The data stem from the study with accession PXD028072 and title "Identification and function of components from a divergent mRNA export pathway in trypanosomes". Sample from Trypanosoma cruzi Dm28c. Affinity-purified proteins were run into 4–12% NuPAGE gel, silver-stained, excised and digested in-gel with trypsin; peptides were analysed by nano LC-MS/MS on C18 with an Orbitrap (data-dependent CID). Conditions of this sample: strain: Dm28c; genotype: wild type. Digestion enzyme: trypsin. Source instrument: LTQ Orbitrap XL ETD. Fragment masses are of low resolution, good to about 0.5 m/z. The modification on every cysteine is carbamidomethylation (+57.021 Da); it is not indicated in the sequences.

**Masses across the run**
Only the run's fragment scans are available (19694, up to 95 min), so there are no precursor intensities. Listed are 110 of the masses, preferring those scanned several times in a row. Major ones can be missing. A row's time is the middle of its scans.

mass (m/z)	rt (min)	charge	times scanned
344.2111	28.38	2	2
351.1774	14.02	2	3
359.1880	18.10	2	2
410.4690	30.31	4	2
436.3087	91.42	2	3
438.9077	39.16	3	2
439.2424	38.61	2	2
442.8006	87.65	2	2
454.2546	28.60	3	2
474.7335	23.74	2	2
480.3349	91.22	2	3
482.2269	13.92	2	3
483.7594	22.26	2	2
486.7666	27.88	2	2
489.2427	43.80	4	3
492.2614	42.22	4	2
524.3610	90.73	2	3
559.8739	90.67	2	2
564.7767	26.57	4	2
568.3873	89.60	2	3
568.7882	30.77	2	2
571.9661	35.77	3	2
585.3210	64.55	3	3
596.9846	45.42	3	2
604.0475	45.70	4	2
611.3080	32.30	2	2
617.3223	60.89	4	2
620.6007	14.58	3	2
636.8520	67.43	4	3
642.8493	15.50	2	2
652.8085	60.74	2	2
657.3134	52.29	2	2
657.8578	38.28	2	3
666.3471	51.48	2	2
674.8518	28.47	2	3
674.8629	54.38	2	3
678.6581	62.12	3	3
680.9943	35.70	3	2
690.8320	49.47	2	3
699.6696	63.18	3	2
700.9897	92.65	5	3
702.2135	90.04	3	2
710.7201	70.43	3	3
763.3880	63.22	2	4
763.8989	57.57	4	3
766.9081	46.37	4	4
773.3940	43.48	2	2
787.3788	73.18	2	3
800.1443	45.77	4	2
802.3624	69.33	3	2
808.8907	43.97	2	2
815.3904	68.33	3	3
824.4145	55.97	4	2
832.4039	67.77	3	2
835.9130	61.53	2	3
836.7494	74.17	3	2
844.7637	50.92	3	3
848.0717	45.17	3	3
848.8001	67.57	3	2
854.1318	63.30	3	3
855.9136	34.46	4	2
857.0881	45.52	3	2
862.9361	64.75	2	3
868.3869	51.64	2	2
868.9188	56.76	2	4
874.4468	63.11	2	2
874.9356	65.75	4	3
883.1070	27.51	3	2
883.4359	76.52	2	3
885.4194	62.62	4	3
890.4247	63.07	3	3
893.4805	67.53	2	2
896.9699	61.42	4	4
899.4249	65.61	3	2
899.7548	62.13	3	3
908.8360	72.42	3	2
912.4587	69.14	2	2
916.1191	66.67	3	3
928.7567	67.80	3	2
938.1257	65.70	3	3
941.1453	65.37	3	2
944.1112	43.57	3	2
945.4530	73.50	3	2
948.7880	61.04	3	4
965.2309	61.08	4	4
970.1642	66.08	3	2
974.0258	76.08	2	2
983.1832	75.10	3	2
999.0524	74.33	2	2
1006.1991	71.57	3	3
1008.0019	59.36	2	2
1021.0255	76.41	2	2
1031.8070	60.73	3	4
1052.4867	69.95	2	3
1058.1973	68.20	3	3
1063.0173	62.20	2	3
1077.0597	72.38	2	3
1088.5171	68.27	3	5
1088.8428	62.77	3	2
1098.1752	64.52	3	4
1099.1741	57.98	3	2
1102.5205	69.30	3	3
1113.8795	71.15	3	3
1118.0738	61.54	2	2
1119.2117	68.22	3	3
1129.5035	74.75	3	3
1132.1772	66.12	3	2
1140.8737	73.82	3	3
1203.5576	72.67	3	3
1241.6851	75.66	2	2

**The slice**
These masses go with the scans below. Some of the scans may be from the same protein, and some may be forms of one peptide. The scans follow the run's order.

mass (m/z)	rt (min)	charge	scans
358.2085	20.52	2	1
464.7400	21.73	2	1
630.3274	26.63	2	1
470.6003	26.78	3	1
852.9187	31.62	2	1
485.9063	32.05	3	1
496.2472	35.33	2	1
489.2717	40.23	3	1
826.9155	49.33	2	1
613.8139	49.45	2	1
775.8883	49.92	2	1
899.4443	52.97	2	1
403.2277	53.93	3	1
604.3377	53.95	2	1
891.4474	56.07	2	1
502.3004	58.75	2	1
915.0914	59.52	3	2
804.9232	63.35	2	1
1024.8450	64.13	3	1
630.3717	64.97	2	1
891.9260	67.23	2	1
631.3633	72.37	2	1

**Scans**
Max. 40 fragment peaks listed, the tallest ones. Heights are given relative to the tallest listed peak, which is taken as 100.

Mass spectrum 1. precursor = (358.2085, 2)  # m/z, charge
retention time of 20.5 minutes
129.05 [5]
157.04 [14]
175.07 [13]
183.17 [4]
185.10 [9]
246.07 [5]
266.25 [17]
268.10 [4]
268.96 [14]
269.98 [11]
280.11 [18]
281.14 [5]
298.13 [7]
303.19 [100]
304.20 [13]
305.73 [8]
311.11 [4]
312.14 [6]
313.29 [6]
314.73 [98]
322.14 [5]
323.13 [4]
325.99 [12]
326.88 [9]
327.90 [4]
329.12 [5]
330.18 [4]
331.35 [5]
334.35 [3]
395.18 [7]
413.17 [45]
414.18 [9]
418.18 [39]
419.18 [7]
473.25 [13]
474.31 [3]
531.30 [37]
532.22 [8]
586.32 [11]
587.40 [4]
Fragment annotation: 175.07 -> y1 +R; 303.19 -> y3 +AG; 418.18 -> y4 +D; 531.30 -> y5 +L; 266.25 -> y5 2+; 185.10 -> b2 +LA; 298.13 -> b3 +L; 413.17 -> b4 +D; 280.11 -> b3-H2O; 395.18 -> b4-H2O; 157.04 -> y1-H2O or a2; 414.18 -> b4 isotope; 419.18 -> y4 isotope; 532.22 -> y5 isotope
First choice: LALDAGR
How sure: weak, 60%
Lower-ranked matches: none

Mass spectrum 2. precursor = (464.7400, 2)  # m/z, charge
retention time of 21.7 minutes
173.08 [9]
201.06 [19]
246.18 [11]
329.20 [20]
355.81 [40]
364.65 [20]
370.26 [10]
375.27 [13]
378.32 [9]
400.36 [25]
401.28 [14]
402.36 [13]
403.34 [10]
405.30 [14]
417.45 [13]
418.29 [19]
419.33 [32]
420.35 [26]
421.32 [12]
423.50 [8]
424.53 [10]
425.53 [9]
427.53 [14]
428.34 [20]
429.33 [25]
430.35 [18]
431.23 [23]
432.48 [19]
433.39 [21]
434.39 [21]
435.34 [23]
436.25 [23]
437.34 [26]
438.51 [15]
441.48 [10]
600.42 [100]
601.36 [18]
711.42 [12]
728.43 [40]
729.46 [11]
Fragment annotation: 246.18 -> y2 +VK; 375.27 -> y3 +E; 600.42 -> y5 +PQ; 728.43 -> y6 +Q; 429.33 -> y7 2+ +E; 201.06 -> b2 +AE; 329.20 -> b3 +Q; 711.42 -> y6-NH3; 355.81 -> y6-H2O 2+; 173.08 -> a2; 601.36 -> y5 isotope; 729.46 -> y6 isotope
First choice: AEQPQEVK
How sure: strong, 85%
Lower-ranked matches: none

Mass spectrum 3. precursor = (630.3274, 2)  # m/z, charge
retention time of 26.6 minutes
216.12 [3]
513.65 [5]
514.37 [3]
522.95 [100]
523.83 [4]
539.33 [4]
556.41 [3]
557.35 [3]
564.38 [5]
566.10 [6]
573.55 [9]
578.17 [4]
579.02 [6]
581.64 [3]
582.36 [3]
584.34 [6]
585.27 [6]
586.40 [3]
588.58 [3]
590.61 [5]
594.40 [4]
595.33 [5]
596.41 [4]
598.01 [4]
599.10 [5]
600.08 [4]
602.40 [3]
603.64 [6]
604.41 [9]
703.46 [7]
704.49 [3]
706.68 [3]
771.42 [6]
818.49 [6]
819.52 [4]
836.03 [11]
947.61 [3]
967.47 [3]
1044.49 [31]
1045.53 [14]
Fragment annotation: 604.41 -> y5; 703.46 -> y6 +V; 818.49 -> y7 +D; 947.61 -> y8 +E; 1044.49 -> y9 +P; 522.95 -> y9 2+; 573.55 -> y10 2+ +T; 216.12 -> b2 +NT; 539.33 -> b5-H2O; 967.47 -> b9-H2O; 704.49 -> y6 isotope; 819.52 -> y7 isotope; 1045.53 -> y9 isotope
First choice: NTPEDVTEVKK
How sure: very strong, 99%
Lower-ranked matches: none

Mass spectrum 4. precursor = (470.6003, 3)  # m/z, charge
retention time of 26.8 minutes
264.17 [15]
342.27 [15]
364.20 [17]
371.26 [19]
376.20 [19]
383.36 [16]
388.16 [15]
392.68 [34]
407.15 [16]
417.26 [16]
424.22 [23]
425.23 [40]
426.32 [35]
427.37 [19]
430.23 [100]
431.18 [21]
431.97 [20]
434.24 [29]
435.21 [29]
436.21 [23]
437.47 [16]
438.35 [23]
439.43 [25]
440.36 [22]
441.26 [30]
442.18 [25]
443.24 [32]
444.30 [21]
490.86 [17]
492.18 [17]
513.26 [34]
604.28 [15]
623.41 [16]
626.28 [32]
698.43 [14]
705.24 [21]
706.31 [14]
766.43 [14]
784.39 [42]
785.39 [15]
Fragment annotation: 376.20 -> y4; 513.26 -> y5 +H; 364.20 -> y7 2+ +TL; 490.86 -> y10 2+ +PVG; 430.23 -> b4; 264.17 -> b5 2+ +P; 342.27 -> b7 2+ +VG; 623.41 -> b13-H2O 2+; 392.68 -> y8 2+ or b8 2+; 626.28 -> y6 or b6; 766.43 -> b8-H2O or y8-H2O; 784.39 -> y8 or b8; 431.18 -> b4 isotope
First choice: RSSVPVGTLHGATK
How sure: very strong, 99%
Lower-ranked matches: none

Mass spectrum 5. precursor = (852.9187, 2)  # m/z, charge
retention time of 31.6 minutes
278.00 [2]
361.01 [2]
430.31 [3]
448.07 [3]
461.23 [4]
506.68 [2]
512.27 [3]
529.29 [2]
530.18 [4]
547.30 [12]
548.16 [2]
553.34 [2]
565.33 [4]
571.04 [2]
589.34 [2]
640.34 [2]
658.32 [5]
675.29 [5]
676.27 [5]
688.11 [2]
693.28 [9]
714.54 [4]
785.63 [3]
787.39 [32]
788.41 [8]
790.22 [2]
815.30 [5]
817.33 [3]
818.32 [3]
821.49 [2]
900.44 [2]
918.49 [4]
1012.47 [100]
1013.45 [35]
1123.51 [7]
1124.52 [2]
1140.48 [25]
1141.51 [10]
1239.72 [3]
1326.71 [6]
Fragment annotation: 461.23 -> y4; 589.34 -> y5 +Q; 787.39 -> y7 +PT; 1012.47 -> y9 +PQ; 506.68 -> y9 2+; 1140.48 -> y10 +Q; 1239.72 -> y11 +V; 1326.71 -> y12 +S; 714.54 -> y13 2+ +T; 278.00 -> b2 +NY; 565.33 -> b5 +TSV; 693.28 -> b6 +Q; 790.22 -> b7 +P; 918.49 -> b8 +Q; 1123.51 -> y10-NH3; 448.07 -> b4-H2O; 547.30 -> b5-H2O; 675.29 -> b6-H2O; 900.44 -> b8-H2O; 788.41 -> y7 isotope; 1013.45 -> y9 isotope; 1124.52 -> y10-NH3 isotope; 1141.51 -> y10 isotope
First choice: NYTSVQPQPTQSAQR
How sure: very strong, 99%
Lower-ranked matches: none

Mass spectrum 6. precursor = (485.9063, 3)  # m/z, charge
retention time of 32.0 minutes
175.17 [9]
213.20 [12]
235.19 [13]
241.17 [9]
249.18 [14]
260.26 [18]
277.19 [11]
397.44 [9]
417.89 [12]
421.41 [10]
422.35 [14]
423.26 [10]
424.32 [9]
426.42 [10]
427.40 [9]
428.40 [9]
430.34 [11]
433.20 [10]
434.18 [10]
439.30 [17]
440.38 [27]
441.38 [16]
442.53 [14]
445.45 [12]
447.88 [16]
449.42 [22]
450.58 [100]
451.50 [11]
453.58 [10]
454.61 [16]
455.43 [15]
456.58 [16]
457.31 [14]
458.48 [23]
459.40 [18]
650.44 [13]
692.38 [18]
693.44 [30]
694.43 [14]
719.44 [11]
Fragment annotation: none
First choice: no peptide assigned

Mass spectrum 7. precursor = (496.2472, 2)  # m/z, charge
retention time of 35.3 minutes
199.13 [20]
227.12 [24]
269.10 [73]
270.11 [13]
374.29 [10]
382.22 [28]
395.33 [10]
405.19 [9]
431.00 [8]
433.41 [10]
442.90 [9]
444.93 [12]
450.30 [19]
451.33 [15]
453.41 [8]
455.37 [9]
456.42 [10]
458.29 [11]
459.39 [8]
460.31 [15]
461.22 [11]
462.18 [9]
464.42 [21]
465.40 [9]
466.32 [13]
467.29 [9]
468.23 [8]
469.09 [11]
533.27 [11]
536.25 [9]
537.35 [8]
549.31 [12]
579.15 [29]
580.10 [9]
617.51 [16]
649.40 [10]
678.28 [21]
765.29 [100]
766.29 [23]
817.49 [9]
Fragment annotation: 579.15 -> y4; 678.28 -> y5 +V; 765.29 -> y6 +S; 227.12 -> b2 +IL; 817.49 -> b7; 395.33 -> b4-H2O; 199.13 -> a2; 580.10 -> y4 isotope; 766.29 -> y6 isotope
First choice: ILSVDCER
How sure: strong, 95%
Lower-ranked matches: none

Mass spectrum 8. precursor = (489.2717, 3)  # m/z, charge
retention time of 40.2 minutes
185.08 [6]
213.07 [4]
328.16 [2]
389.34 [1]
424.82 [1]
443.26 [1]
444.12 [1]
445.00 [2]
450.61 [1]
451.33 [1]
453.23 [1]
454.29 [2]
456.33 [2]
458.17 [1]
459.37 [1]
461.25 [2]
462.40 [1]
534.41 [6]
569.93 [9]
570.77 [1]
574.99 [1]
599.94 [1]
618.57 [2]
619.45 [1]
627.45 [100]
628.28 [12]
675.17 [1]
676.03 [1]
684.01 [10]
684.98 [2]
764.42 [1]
Fragment annotation: 534.41 -> y10 2+; 569.93 -> y11 2+ +A; 627.45 -> y12 2+ +D; 684.01 -> y13 2+ +L; 213.07 -> b2 +VL; 328.16 -> b3 +D; 618.57 -> y12-H2O 2+; 185.08 -> a2
First choice: VLDAGNESHALLVK
How sure: very strong, 99%
Lower-ranked matches: none

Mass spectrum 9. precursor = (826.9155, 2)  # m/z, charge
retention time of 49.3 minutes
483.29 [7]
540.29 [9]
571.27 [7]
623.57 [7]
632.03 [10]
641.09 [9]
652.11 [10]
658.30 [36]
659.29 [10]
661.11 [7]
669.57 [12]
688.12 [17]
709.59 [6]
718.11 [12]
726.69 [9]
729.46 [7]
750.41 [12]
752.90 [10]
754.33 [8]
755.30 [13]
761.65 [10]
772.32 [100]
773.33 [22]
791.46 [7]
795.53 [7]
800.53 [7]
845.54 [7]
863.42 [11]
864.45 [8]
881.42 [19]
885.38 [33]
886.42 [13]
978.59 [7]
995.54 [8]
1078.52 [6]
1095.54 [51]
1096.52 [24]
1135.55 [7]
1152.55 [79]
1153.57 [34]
Fragment annotation: 571.27 -> y5; 658.30 -> y6 +S; 772.32 -> y7 +N; 885.38 -> y8 +L; 1095.54 -> y10 +PL; 1152.55 -> y11 +G; 641.09 -> y12 2+ +Q; 669.57 -> y13 2+ +G; 881.42 -> b9; 995.54 -> b10 +N; 754.33 -> y7-H2O; 755.30 -> y7-NH3; 1078.52 -> y10-NH3; 1135.55 -> y11-NH3; 632.03 -> y12-H2O 2+; 483.29 -> b5-H2O; 540.29 -> b6-H2O; 750.41 -> b8-H2O; 863.42 -> b9-H2O; 978.59 -> b10-NH3; 659.29 -> y6 isotope; 773.33 -> y7 isotope; 886.42 -> y8 isotope; 1096.52 -> y10 isotope; 1153.57 -> y11 isotope
First choice: SLDGQGPLLNSTNSHL
How sure: very strong, 99%
Lower-ranked matches: none

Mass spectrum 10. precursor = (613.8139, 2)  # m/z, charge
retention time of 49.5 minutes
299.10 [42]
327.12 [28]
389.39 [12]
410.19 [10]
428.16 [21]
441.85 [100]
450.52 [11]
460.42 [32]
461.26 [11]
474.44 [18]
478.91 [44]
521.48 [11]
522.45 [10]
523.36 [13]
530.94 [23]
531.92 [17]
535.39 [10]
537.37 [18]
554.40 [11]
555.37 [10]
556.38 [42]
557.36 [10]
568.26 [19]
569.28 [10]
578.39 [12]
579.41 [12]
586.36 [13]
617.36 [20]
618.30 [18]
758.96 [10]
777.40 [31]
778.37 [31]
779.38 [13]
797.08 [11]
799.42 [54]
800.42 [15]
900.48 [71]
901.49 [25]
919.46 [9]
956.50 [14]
Fragment annotation: 556.38 -> y5; 799.42 -> y7 +WG; 900.48 -> y8 +T; 327.12 -> b2 +YY; 428.16 -> b3 +T; 410.19 -> b3-H2O; 299.10 -> a2; 557.36 -> y5 isotope; 800.42 -> y7 isotope; 901.49 -> y8 isotope
First choice: YYTWGPAQLK
How sure: strong, 90%
Lower-ranked matches: none

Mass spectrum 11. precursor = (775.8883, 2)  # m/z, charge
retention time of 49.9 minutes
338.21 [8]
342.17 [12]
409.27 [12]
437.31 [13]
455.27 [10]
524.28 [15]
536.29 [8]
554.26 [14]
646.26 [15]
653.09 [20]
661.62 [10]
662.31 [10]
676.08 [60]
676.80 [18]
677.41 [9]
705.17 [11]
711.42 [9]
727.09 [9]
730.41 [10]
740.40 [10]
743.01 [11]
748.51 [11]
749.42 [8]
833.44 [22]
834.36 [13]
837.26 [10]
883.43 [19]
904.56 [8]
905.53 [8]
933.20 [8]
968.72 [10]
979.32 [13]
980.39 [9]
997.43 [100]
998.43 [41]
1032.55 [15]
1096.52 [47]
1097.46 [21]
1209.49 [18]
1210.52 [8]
Fragment annotation: 338.21 -> y2 +YR; 409.27 -> y3 +A; 524.28 -> y4 +D; 883.43 -> y7 +ETE; 997.43 -> y8 +N; 1096.52 -> y9 +V; 1209.49 -> y10 +L; 711.42 -> y12 2+ +VL; 342.17 -> b3 +EVL; 455.27 -> b4 +L; 554.26 -> b5 +V; 979.32 -> y8-H2O; 437.31 -> b4-H2O; 536.29 -> b5-H2O; 653.09 -> y5 or y11-H2O 2+; 980.39 -> y8-H2O isotope; 998.43 -> y8 isotope; 1097.46 -> y9 isotope; 1210.52 -> y10 isotope
First choice: EVLLVNETEDAYR
How sure: very strong, 99%
Lower-ranked matches: none

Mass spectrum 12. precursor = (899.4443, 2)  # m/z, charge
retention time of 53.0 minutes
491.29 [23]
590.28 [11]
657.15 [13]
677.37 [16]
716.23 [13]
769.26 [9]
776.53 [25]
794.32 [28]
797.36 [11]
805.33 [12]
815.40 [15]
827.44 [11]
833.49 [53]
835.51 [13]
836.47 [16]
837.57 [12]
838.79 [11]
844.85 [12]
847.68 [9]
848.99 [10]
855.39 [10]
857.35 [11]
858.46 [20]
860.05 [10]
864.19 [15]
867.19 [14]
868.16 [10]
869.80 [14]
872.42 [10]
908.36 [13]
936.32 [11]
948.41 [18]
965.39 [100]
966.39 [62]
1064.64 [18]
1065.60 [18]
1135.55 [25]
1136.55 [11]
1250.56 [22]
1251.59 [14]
Fragment annotation: 491.29 -> y4; 590.28 -> y5 +V; 794.32 -> y7 +GF; 908.36 -> y8 +N; 965.39 -> y9 +G; 1064.64 -> y10 +V; 1135.55 -> y11 +A; 1250.56 -> y12 +D; 833.49 -> b8; 948.41 -> y9-NH3; 716.23 -> b7-H2O; 815.40 -> b8-H2O; 872.42 -> b9-H2O; 966.39 -> y9 isotope; 1136.55 -> y11 isotope; 1251.59 -> y12 isotope
First choice: M(ox)LSSLDAVGNGFVNTTR
How sure: very strong, 99%
Lower-ranked matches: none

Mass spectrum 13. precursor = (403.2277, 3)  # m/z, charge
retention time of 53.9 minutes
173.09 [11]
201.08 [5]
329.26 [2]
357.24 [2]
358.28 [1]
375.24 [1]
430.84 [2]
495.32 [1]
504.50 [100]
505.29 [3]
Fragment annotation: 430.84 -> y7 2+; 201.08 -> b2 +SI; 173.09 -> a2; 504.50 -> y8 2+ or y4
First choice: SIFDKLDTLR
How sure: strong, 90%
Lower-ranked matches: none

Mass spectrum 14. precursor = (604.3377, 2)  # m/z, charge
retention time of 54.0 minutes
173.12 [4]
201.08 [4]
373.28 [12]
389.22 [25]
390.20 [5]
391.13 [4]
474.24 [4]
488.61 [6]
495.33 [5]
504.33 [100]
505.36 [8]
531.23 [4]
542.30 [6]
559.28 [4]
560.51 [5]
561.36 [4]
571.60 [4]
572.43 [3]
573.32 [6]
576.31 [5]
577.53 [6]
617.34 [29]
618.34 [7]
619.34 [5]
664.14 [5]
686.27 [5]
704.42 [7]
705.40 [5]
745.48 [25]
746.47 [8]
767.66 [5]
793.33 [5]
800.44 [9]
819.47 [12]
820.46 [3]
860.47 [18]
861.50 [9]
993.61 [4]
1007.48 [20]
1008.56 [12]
Fragment annotation: 389.22 -> y3 +TLR; 504.33 -> y4 +D; 617.34 -> y5 +L; 745.48 -> y6 +K; 373.28 -> y6 2+; 860.47 -> y7 +D; 1007.48 -> y8 +F; 201.08 -> b2 +SI; 704.42 -> b6; 819.47 -> b7 +D; 573.32 -> b5-H2O; 173.12 -> a2; 390.20 -> y3 isotope; 505.36 -> y4 isotope; 618.34 -> y5 isotope; 746.47 -> y6 isotope; 820.46 -> b7 isotope; 861.50 -> y7 isotope; 1008.56 -> y8 isotope
First choice: SIFDKLDTLR
How sure: very strong, 99%
Lower-ranked matches: none

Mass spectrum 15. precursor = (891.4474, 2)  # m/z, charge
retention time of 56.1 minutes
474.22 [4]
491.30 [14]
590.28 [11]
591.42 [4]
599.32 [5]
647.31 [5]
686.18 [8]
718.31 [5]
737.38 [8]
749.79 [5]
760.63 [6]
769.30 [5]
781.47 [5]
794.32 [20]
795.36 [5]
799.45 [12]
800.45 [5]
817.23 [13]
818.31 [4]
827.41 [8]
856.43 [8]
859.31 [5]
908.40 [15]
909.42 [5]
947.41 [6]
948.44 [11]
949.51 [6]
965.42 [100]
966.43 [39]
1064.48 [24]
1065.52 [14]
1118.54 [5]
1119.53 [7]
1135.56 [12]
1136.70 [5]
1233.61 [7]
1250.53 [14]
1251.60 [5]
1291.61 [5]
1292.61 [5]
Compared with scan 12, this peptide measures about 15.99 Da lighter. Shared peaks include that scan's y4, y5, y7, y8, y9, y10, y11 and y12.
Fragment annotation: 491.30 -> y4; 590.28 -> y5 +V; 737.38 -> y6 +F; 794.32 -> y7 +G; 908.40 -> y8 +N; 965.42 -> y9 +G; 1064.48 -> y10 +V; 1135.56 -> y11 +A; 1250.53 -> y12 +D; 769.30 -> y15 2+ +SSL; 647.31 -> b6; 718.31 -> b7 +A; 1291.61 -> b13; 947.41 -> y9-H2O; 948.44 -> y9-NH3; 1118.54 -> y11-NH3; 1233.61 -> y12-NH3; 799.45 -> b8-H2O; 856.43 -> b9-H2O; 591.42 -> y5 isotope; 795.36 -> y7 isotope; 800.45 -> b8-H2O isotope; 909.42 -> y8 isotope; 949.51 -> y9-NH3 isotope; 966.43 -> y9 isotope; 1065.52 -> y10 isotope; 1136.70 -> y11 isotope; 1251.60 -> y12 isotope
First choice: MLSSLDAVGNGFVNTTR
How sure: very strong, 99%
Lower-ranked matches: none

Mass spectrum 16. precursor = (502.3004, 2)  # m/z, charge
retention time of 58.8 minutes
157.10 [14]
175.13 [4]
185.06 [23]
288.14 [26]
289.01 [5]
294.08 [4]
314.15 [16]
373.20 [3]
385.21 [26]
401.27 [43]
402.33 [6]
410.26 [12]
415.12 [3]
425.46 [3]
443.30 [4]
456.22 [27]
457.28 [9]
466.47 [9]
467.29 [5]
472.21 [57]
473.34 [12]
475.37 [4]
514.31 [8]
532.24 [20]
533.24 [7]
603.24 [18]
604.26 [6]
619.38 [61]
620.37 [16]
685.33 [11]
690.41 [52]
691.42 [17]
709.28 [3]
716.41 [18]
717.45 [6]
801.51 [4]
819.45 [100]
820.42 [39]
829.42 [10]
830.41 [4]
Fragment annotation: 175.13 -> y1 +R; 288.14 -> y2 +L; 401.27 -> y3 +L; 472.21 -> y4 +A; 619.38 -> y5 +F; 690.41 -> y6 +A; 819.45 -> y7 +E; 410.26 -> y7 2+; 185.06 -> b2 +AI; 314.15 -> b3 +E; 385.21 -> b4 +A; 532.24 -> b5 +F; 603.24 -> b6 +A; 716.41 -> b7 +L; 829.42 -> b8 +L; 514.31 -> b5-H2O; 157.10 -> a2 or y1-H2O; 402.33 -> y3 isotope; 473.34 -> y4 isotope; 533.24 -> b5 isotope; 604.26 -> b6 isotope; 620.37 -> y5 isotope; 691.42 -> y6 isotope; 717.45 -> b7 isotope; 820.42 -> y7 isotope; 830.41 -> b8 isotope
First choice: AIEAFALLR
How sure: very strong, 99%
Lower-ranked matches: none

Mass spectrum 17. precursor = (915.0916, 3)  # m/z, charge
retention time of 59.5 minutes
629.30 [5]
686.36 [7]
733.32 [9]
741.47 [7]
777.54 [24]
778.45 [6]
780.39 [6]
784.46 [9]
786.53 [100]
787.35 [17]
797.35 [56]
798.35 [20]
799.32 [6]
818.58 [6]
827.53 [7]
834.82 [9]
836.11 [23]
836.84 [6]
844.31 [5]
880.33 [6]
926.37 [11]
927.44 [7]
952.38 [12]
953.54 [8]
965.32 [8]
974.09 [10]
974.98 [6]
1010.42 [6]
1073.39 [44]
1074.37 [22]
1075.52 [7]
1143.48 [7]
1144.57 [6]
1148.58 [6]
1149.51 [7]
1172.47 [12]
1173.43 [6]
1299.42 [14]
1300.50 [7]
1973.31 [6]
Fragment annotation: none
First choice: not identified

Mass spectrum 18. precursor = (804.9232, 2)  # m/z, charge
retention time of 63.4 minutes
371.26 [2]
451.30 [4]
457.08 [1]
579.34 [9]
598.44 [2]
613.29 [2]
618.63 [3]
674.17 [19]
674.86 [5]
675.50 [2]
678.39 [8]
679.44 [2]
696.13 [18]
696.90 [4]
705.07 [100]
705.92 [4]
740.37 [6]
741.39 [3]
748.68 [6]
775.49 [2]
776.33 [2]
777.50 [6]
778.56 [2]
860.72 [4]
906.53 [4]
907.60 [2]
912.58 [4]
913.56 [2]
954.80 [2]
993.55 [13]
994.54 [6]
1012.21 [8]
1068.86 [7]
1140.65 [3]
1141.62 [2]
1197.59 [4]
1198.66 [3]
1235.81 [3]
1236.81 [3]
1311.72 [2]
Fragment annotation: 579.34 -> y4; 678.39 -> y5 +V; 777.50 -> y6 +V; 906.53 -> y7 +E; 993.55 -> y8 +S; 1197.59 -> y10 +GF; 1311.72 -> y11 +N; 705.07 -> y12 2+ +P; 696.13 -> y12-H2O 2+; 679.44 -> y5 isotope; 778.56 -> y6 isotope; 907.60 -> y7 isotope; 994.54 -> y8 isotope; 1198.66 -> y10 isotope
First choice: LSPNGFSEVVQYLR
How sure: very strong, 99%
Lower-ranked matches: none

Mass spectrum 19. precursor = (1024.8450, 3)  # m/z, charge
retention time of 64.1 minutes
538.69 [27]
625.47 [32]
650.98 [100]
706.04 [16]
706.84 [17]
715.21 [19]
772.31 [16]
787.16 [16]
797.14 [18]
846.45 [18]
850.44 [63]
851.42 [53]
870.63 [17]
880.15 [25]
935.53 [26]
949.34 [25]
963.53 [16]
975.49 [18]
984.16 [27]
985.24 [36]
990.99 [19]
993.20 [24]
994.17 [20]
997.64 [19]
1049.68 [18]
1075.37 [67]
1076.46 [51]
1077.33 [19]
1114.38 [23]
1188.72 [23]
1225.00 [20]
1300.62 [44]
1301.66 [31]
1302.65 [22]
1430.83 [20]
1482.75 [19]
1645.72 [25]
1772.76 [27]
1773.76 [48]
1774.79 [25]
Fragment annotation: 625.47 -> y5; 850.44 -> y7 +PQ; 1075.37 -> y9 +PQ; 1300.62 -> y11 +PQ; 650.98 -> y11 2+; 715.21 -> y12 2+ +Q; 1049.68 -> y17 2+; 1114.38 -> y18 2+ +E; 1430.83 -> y23 2+; 846.45 -> b7; 975.49 -> b8 +E; 1772.76 -> b14; 935.53 -> b15 2+ +P; 1225.00 -> b20 2+; 538.69 -> b9 2+ or y9 2+; 1301.66 -> y11 isotope
First choice: IVPEIFFETQNYYQPQPQPQPQPQR
How sure: strong, 90%
Lower-ranked matches: none

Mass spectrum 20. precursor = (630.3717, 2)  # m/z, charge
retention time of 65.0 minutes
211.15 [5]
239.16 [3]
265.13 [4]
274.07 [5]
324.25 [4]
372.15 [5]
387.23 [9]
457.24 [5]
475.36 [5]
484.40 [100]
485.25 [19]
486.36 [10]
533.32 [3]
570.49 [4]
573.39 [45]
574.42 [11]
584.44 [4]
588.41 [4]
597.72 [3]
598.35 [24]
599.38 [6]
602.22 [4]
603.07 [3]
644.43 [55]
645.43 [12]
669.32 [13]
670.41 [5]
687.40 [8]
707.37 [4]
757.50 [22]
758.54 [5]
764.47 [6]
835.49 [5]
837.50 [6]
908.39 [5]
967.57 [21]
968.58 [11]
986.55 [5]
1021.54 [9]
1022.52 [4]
Fragment annotation: 274.07 -> y2 +VR; 387.23 -> y3 +L; 486.36 -> y4 +V; 573.39 -> y5 +S; 644.43 -> y6 +A; 757.50 -> y7 +L; 967.57 -> y9 +PL; 484.40 -> y9 2+; 687.40 -> b6; 986.55 -> b9 +SVL; 372.15 -> b3-H2O; 598.35 -> b5-H2O; 669.32 -> b6-H2O; 265.13 -> a2; 588.41 -> a5; 574.42 -> y5 isotope; 599.38 -> b5-H2O isotope; 645.43 -> y6 isotope; 670.41 -> b6-H2O isotope; 758.54 -> y7 isotope
First choice: EYPLLASVLVR
How sure: very strong, 99%
Lower-ranked matches: none

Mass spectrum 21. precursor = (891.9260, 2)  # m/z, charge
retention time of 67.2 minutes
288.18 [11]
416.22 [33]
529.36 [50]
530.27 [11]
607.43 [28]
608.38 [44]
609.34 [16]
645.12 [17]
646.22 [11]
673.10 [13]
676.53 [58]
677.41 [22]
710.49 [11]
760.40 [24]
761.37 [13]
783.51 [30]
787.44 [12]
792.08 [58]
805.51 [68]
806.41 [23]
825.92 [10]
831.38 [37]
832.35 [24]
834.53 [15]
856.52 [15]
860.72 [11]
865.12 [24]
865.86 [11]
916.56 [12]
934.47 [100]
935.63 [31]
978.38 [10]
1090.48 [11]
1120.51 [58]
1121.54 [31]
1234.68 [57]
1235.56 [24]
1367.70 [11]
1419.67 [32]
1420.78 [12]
Fragment annotation: 288.18 -> y2 +LR; 416.22 -> y3 +Q; 529.36 -> y4 +L; 676.53 -> y5 +F; 805.51 -> y6 +E; 934.47 -> y7 +E; 1120.51 -> y8 +W; 1234.68 -> y9 +N; 1419.67 -> y11 +GQ; 710.49 -> y11 2+; 792.08 -> y12 2+ +Y; 978.38 -> b8; 1367.70 -> b11 +EFL; 787.44 -> y6-H2O; 916.56 -> y7-H2O; 645.12 -> b6-H2O; 831.38 -> b7-H2O; 1090.48 -> b9-NH3; 530.27 -> y4 isotope; 677.41 -> y5 isotope; 806.41 -> y6 isotope; 935.63 -> y7 isotope; 1121.54 -> y8 isotope; 1235.56 -> y9 isotope; 1420.78 -> y11 isotope
First choice: EAYGQNWEEFLQLR
How sure: very strong, 99%
Lower-ranked matches: none

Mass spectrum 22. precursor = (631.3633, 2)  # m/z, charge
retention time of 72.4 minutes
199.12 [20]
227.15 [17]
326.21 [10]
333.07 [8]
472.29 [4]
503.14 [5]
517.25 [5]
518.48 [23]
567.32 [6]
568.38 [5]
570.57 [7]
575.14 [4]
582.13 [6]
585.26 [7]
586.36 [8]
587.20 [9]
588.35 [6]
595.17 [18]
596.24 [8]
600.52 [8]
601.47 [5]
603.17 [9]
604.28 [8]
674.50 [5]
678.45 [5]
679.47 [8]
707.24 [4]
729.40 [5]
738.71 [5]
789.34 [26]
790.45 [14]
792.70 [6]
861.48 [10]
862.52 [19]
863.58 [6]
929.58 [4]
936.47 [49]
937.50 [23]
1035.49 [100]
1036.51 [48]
Fragment annotation: 333.07 -> y2 +WK; 674.50 -> y5 +DLL; 789.34 -> y6 +D; 936.47 -> y7 +F; 1035.49 -> y8 +V; 518.48 -> y8 2+; 227.15 -> b2 +LI; 326.21 -> b3 +V; 588.35 -> b5 +FD; 929.58 -> b8 +DLL; 199.12 -> a2; 790.45 -> y6 isotope; 937.50 -> y7 isotope; 1036.51 -> y8 isotope
First choice: LIVFDDLLWK
How sure: very strong, 99%
Lower-ranked matches: none

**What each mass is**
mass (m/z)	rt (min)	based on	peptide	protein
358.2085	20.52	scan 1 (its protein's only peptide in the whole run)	LALDAGR (uncertain)	Uncharacterized protein (V5BXR7), if the peptide is right (rests on one peptide)
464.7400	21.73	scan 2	AEQPQEVK	Uncharacterized protein (V5B9G7)
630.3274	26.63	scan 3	NTPEDVTEVKK	BAR domain-containing protein (A0A2V2X8S6)
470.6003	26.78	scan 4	RSSVPVGTLHGATK	BAR domain-containing protein (A0A2V2X8S6)
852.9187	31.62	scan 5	NYTSVQPQPTQSAQR	Uncharacterized protein (V5B9G7)
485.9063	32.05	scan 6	unknown	-
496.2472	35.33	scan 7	ILSVDCER	FAD-binding PCMH-type domain-containing protein (V5BEU1)
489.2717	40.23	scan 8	VLDAGNESHALLVK	BAR domain-containing protein (A0A2V2X8S6)
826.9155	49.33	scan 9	SLDGQGPLLNSTNSHL	FAD-binding PCMH-type domain-containing protein (V5BEU1)
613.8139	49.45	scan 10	YYTWGPAQLK	FAD-binding PCMH-type domain-containing protein (V5BEU1)
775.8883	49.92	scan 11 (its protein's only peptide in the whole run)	EVLLVNETEDAYR	Pumilio/PUF RNA binding protein 4 (V5D8H4) (rests on one peptide)
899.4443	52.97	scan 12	M(ox)LSSLDAVGNGFVNTTR	BAR domain-containing protein (A0A2V2X8S6)
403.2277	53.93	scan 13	SIFDKLDTLR	BAR domain-containing protein (A0A2V2X8S6)
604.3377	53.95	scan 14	SIFDKLDTLR	BAR domain-containing protein (A0A2V2X8S6)
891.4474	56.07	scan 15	MLSSLDAVGNGFVNTTR	BAR domain-containing protein (A0A2V2X8S6)
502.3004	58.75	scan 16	AIEAFALLR	FAD-binding PCMH-type domain-containing protein (V5BEU1)
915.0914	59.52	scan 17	unknown	-
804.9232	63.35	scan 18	LSPNGFSEVVQYLR	Uncharacterized protein (V5B9G7)
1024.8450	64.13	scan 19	IVPEIFFETQNYYQPQPQPQPQPQR	Uncharacterized protein (V5B9G7)
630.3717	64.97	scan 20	EYPLLASVLVR	BAR domain-containing protein (A0A2V2X8S6)
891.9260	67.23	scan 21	EAYGQNWEEFLQLR	FAD-binding PCMH-type domain-containing protein (V5BEU1)
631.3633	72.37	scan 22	LIVFDDLLWK	Uncharacterized protein (V5B9G7)

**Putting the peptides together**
- Scans 2, 5, 18, 19 and 22: 5 peptides of Uncharacterized protein (TCDM_09656, V5B9G7). These scans cover residues 33-57, 292-301, 364-377, 390-404 and 475-482 of its 541 residues.
- Scans 3, 4, 8, 12, 13, 14, 15 and 20: 6 peptides of BAR domain-containing protein (C3747_21g141, A0A2V2X8S6). These scans cover residues 6-16, 45-61, 78-91, 116-125, 131-144 and 240-250 of its 364 residues.
- Scans 7, 9, 10, 16 and 21: 5 peptides of FAD-binding PCMH-type domain-containing protein (TCDM_05168, V5BEU1). These scans cover residues 125-132, 417-425, 500-523 and 539-554 of its 554 residues.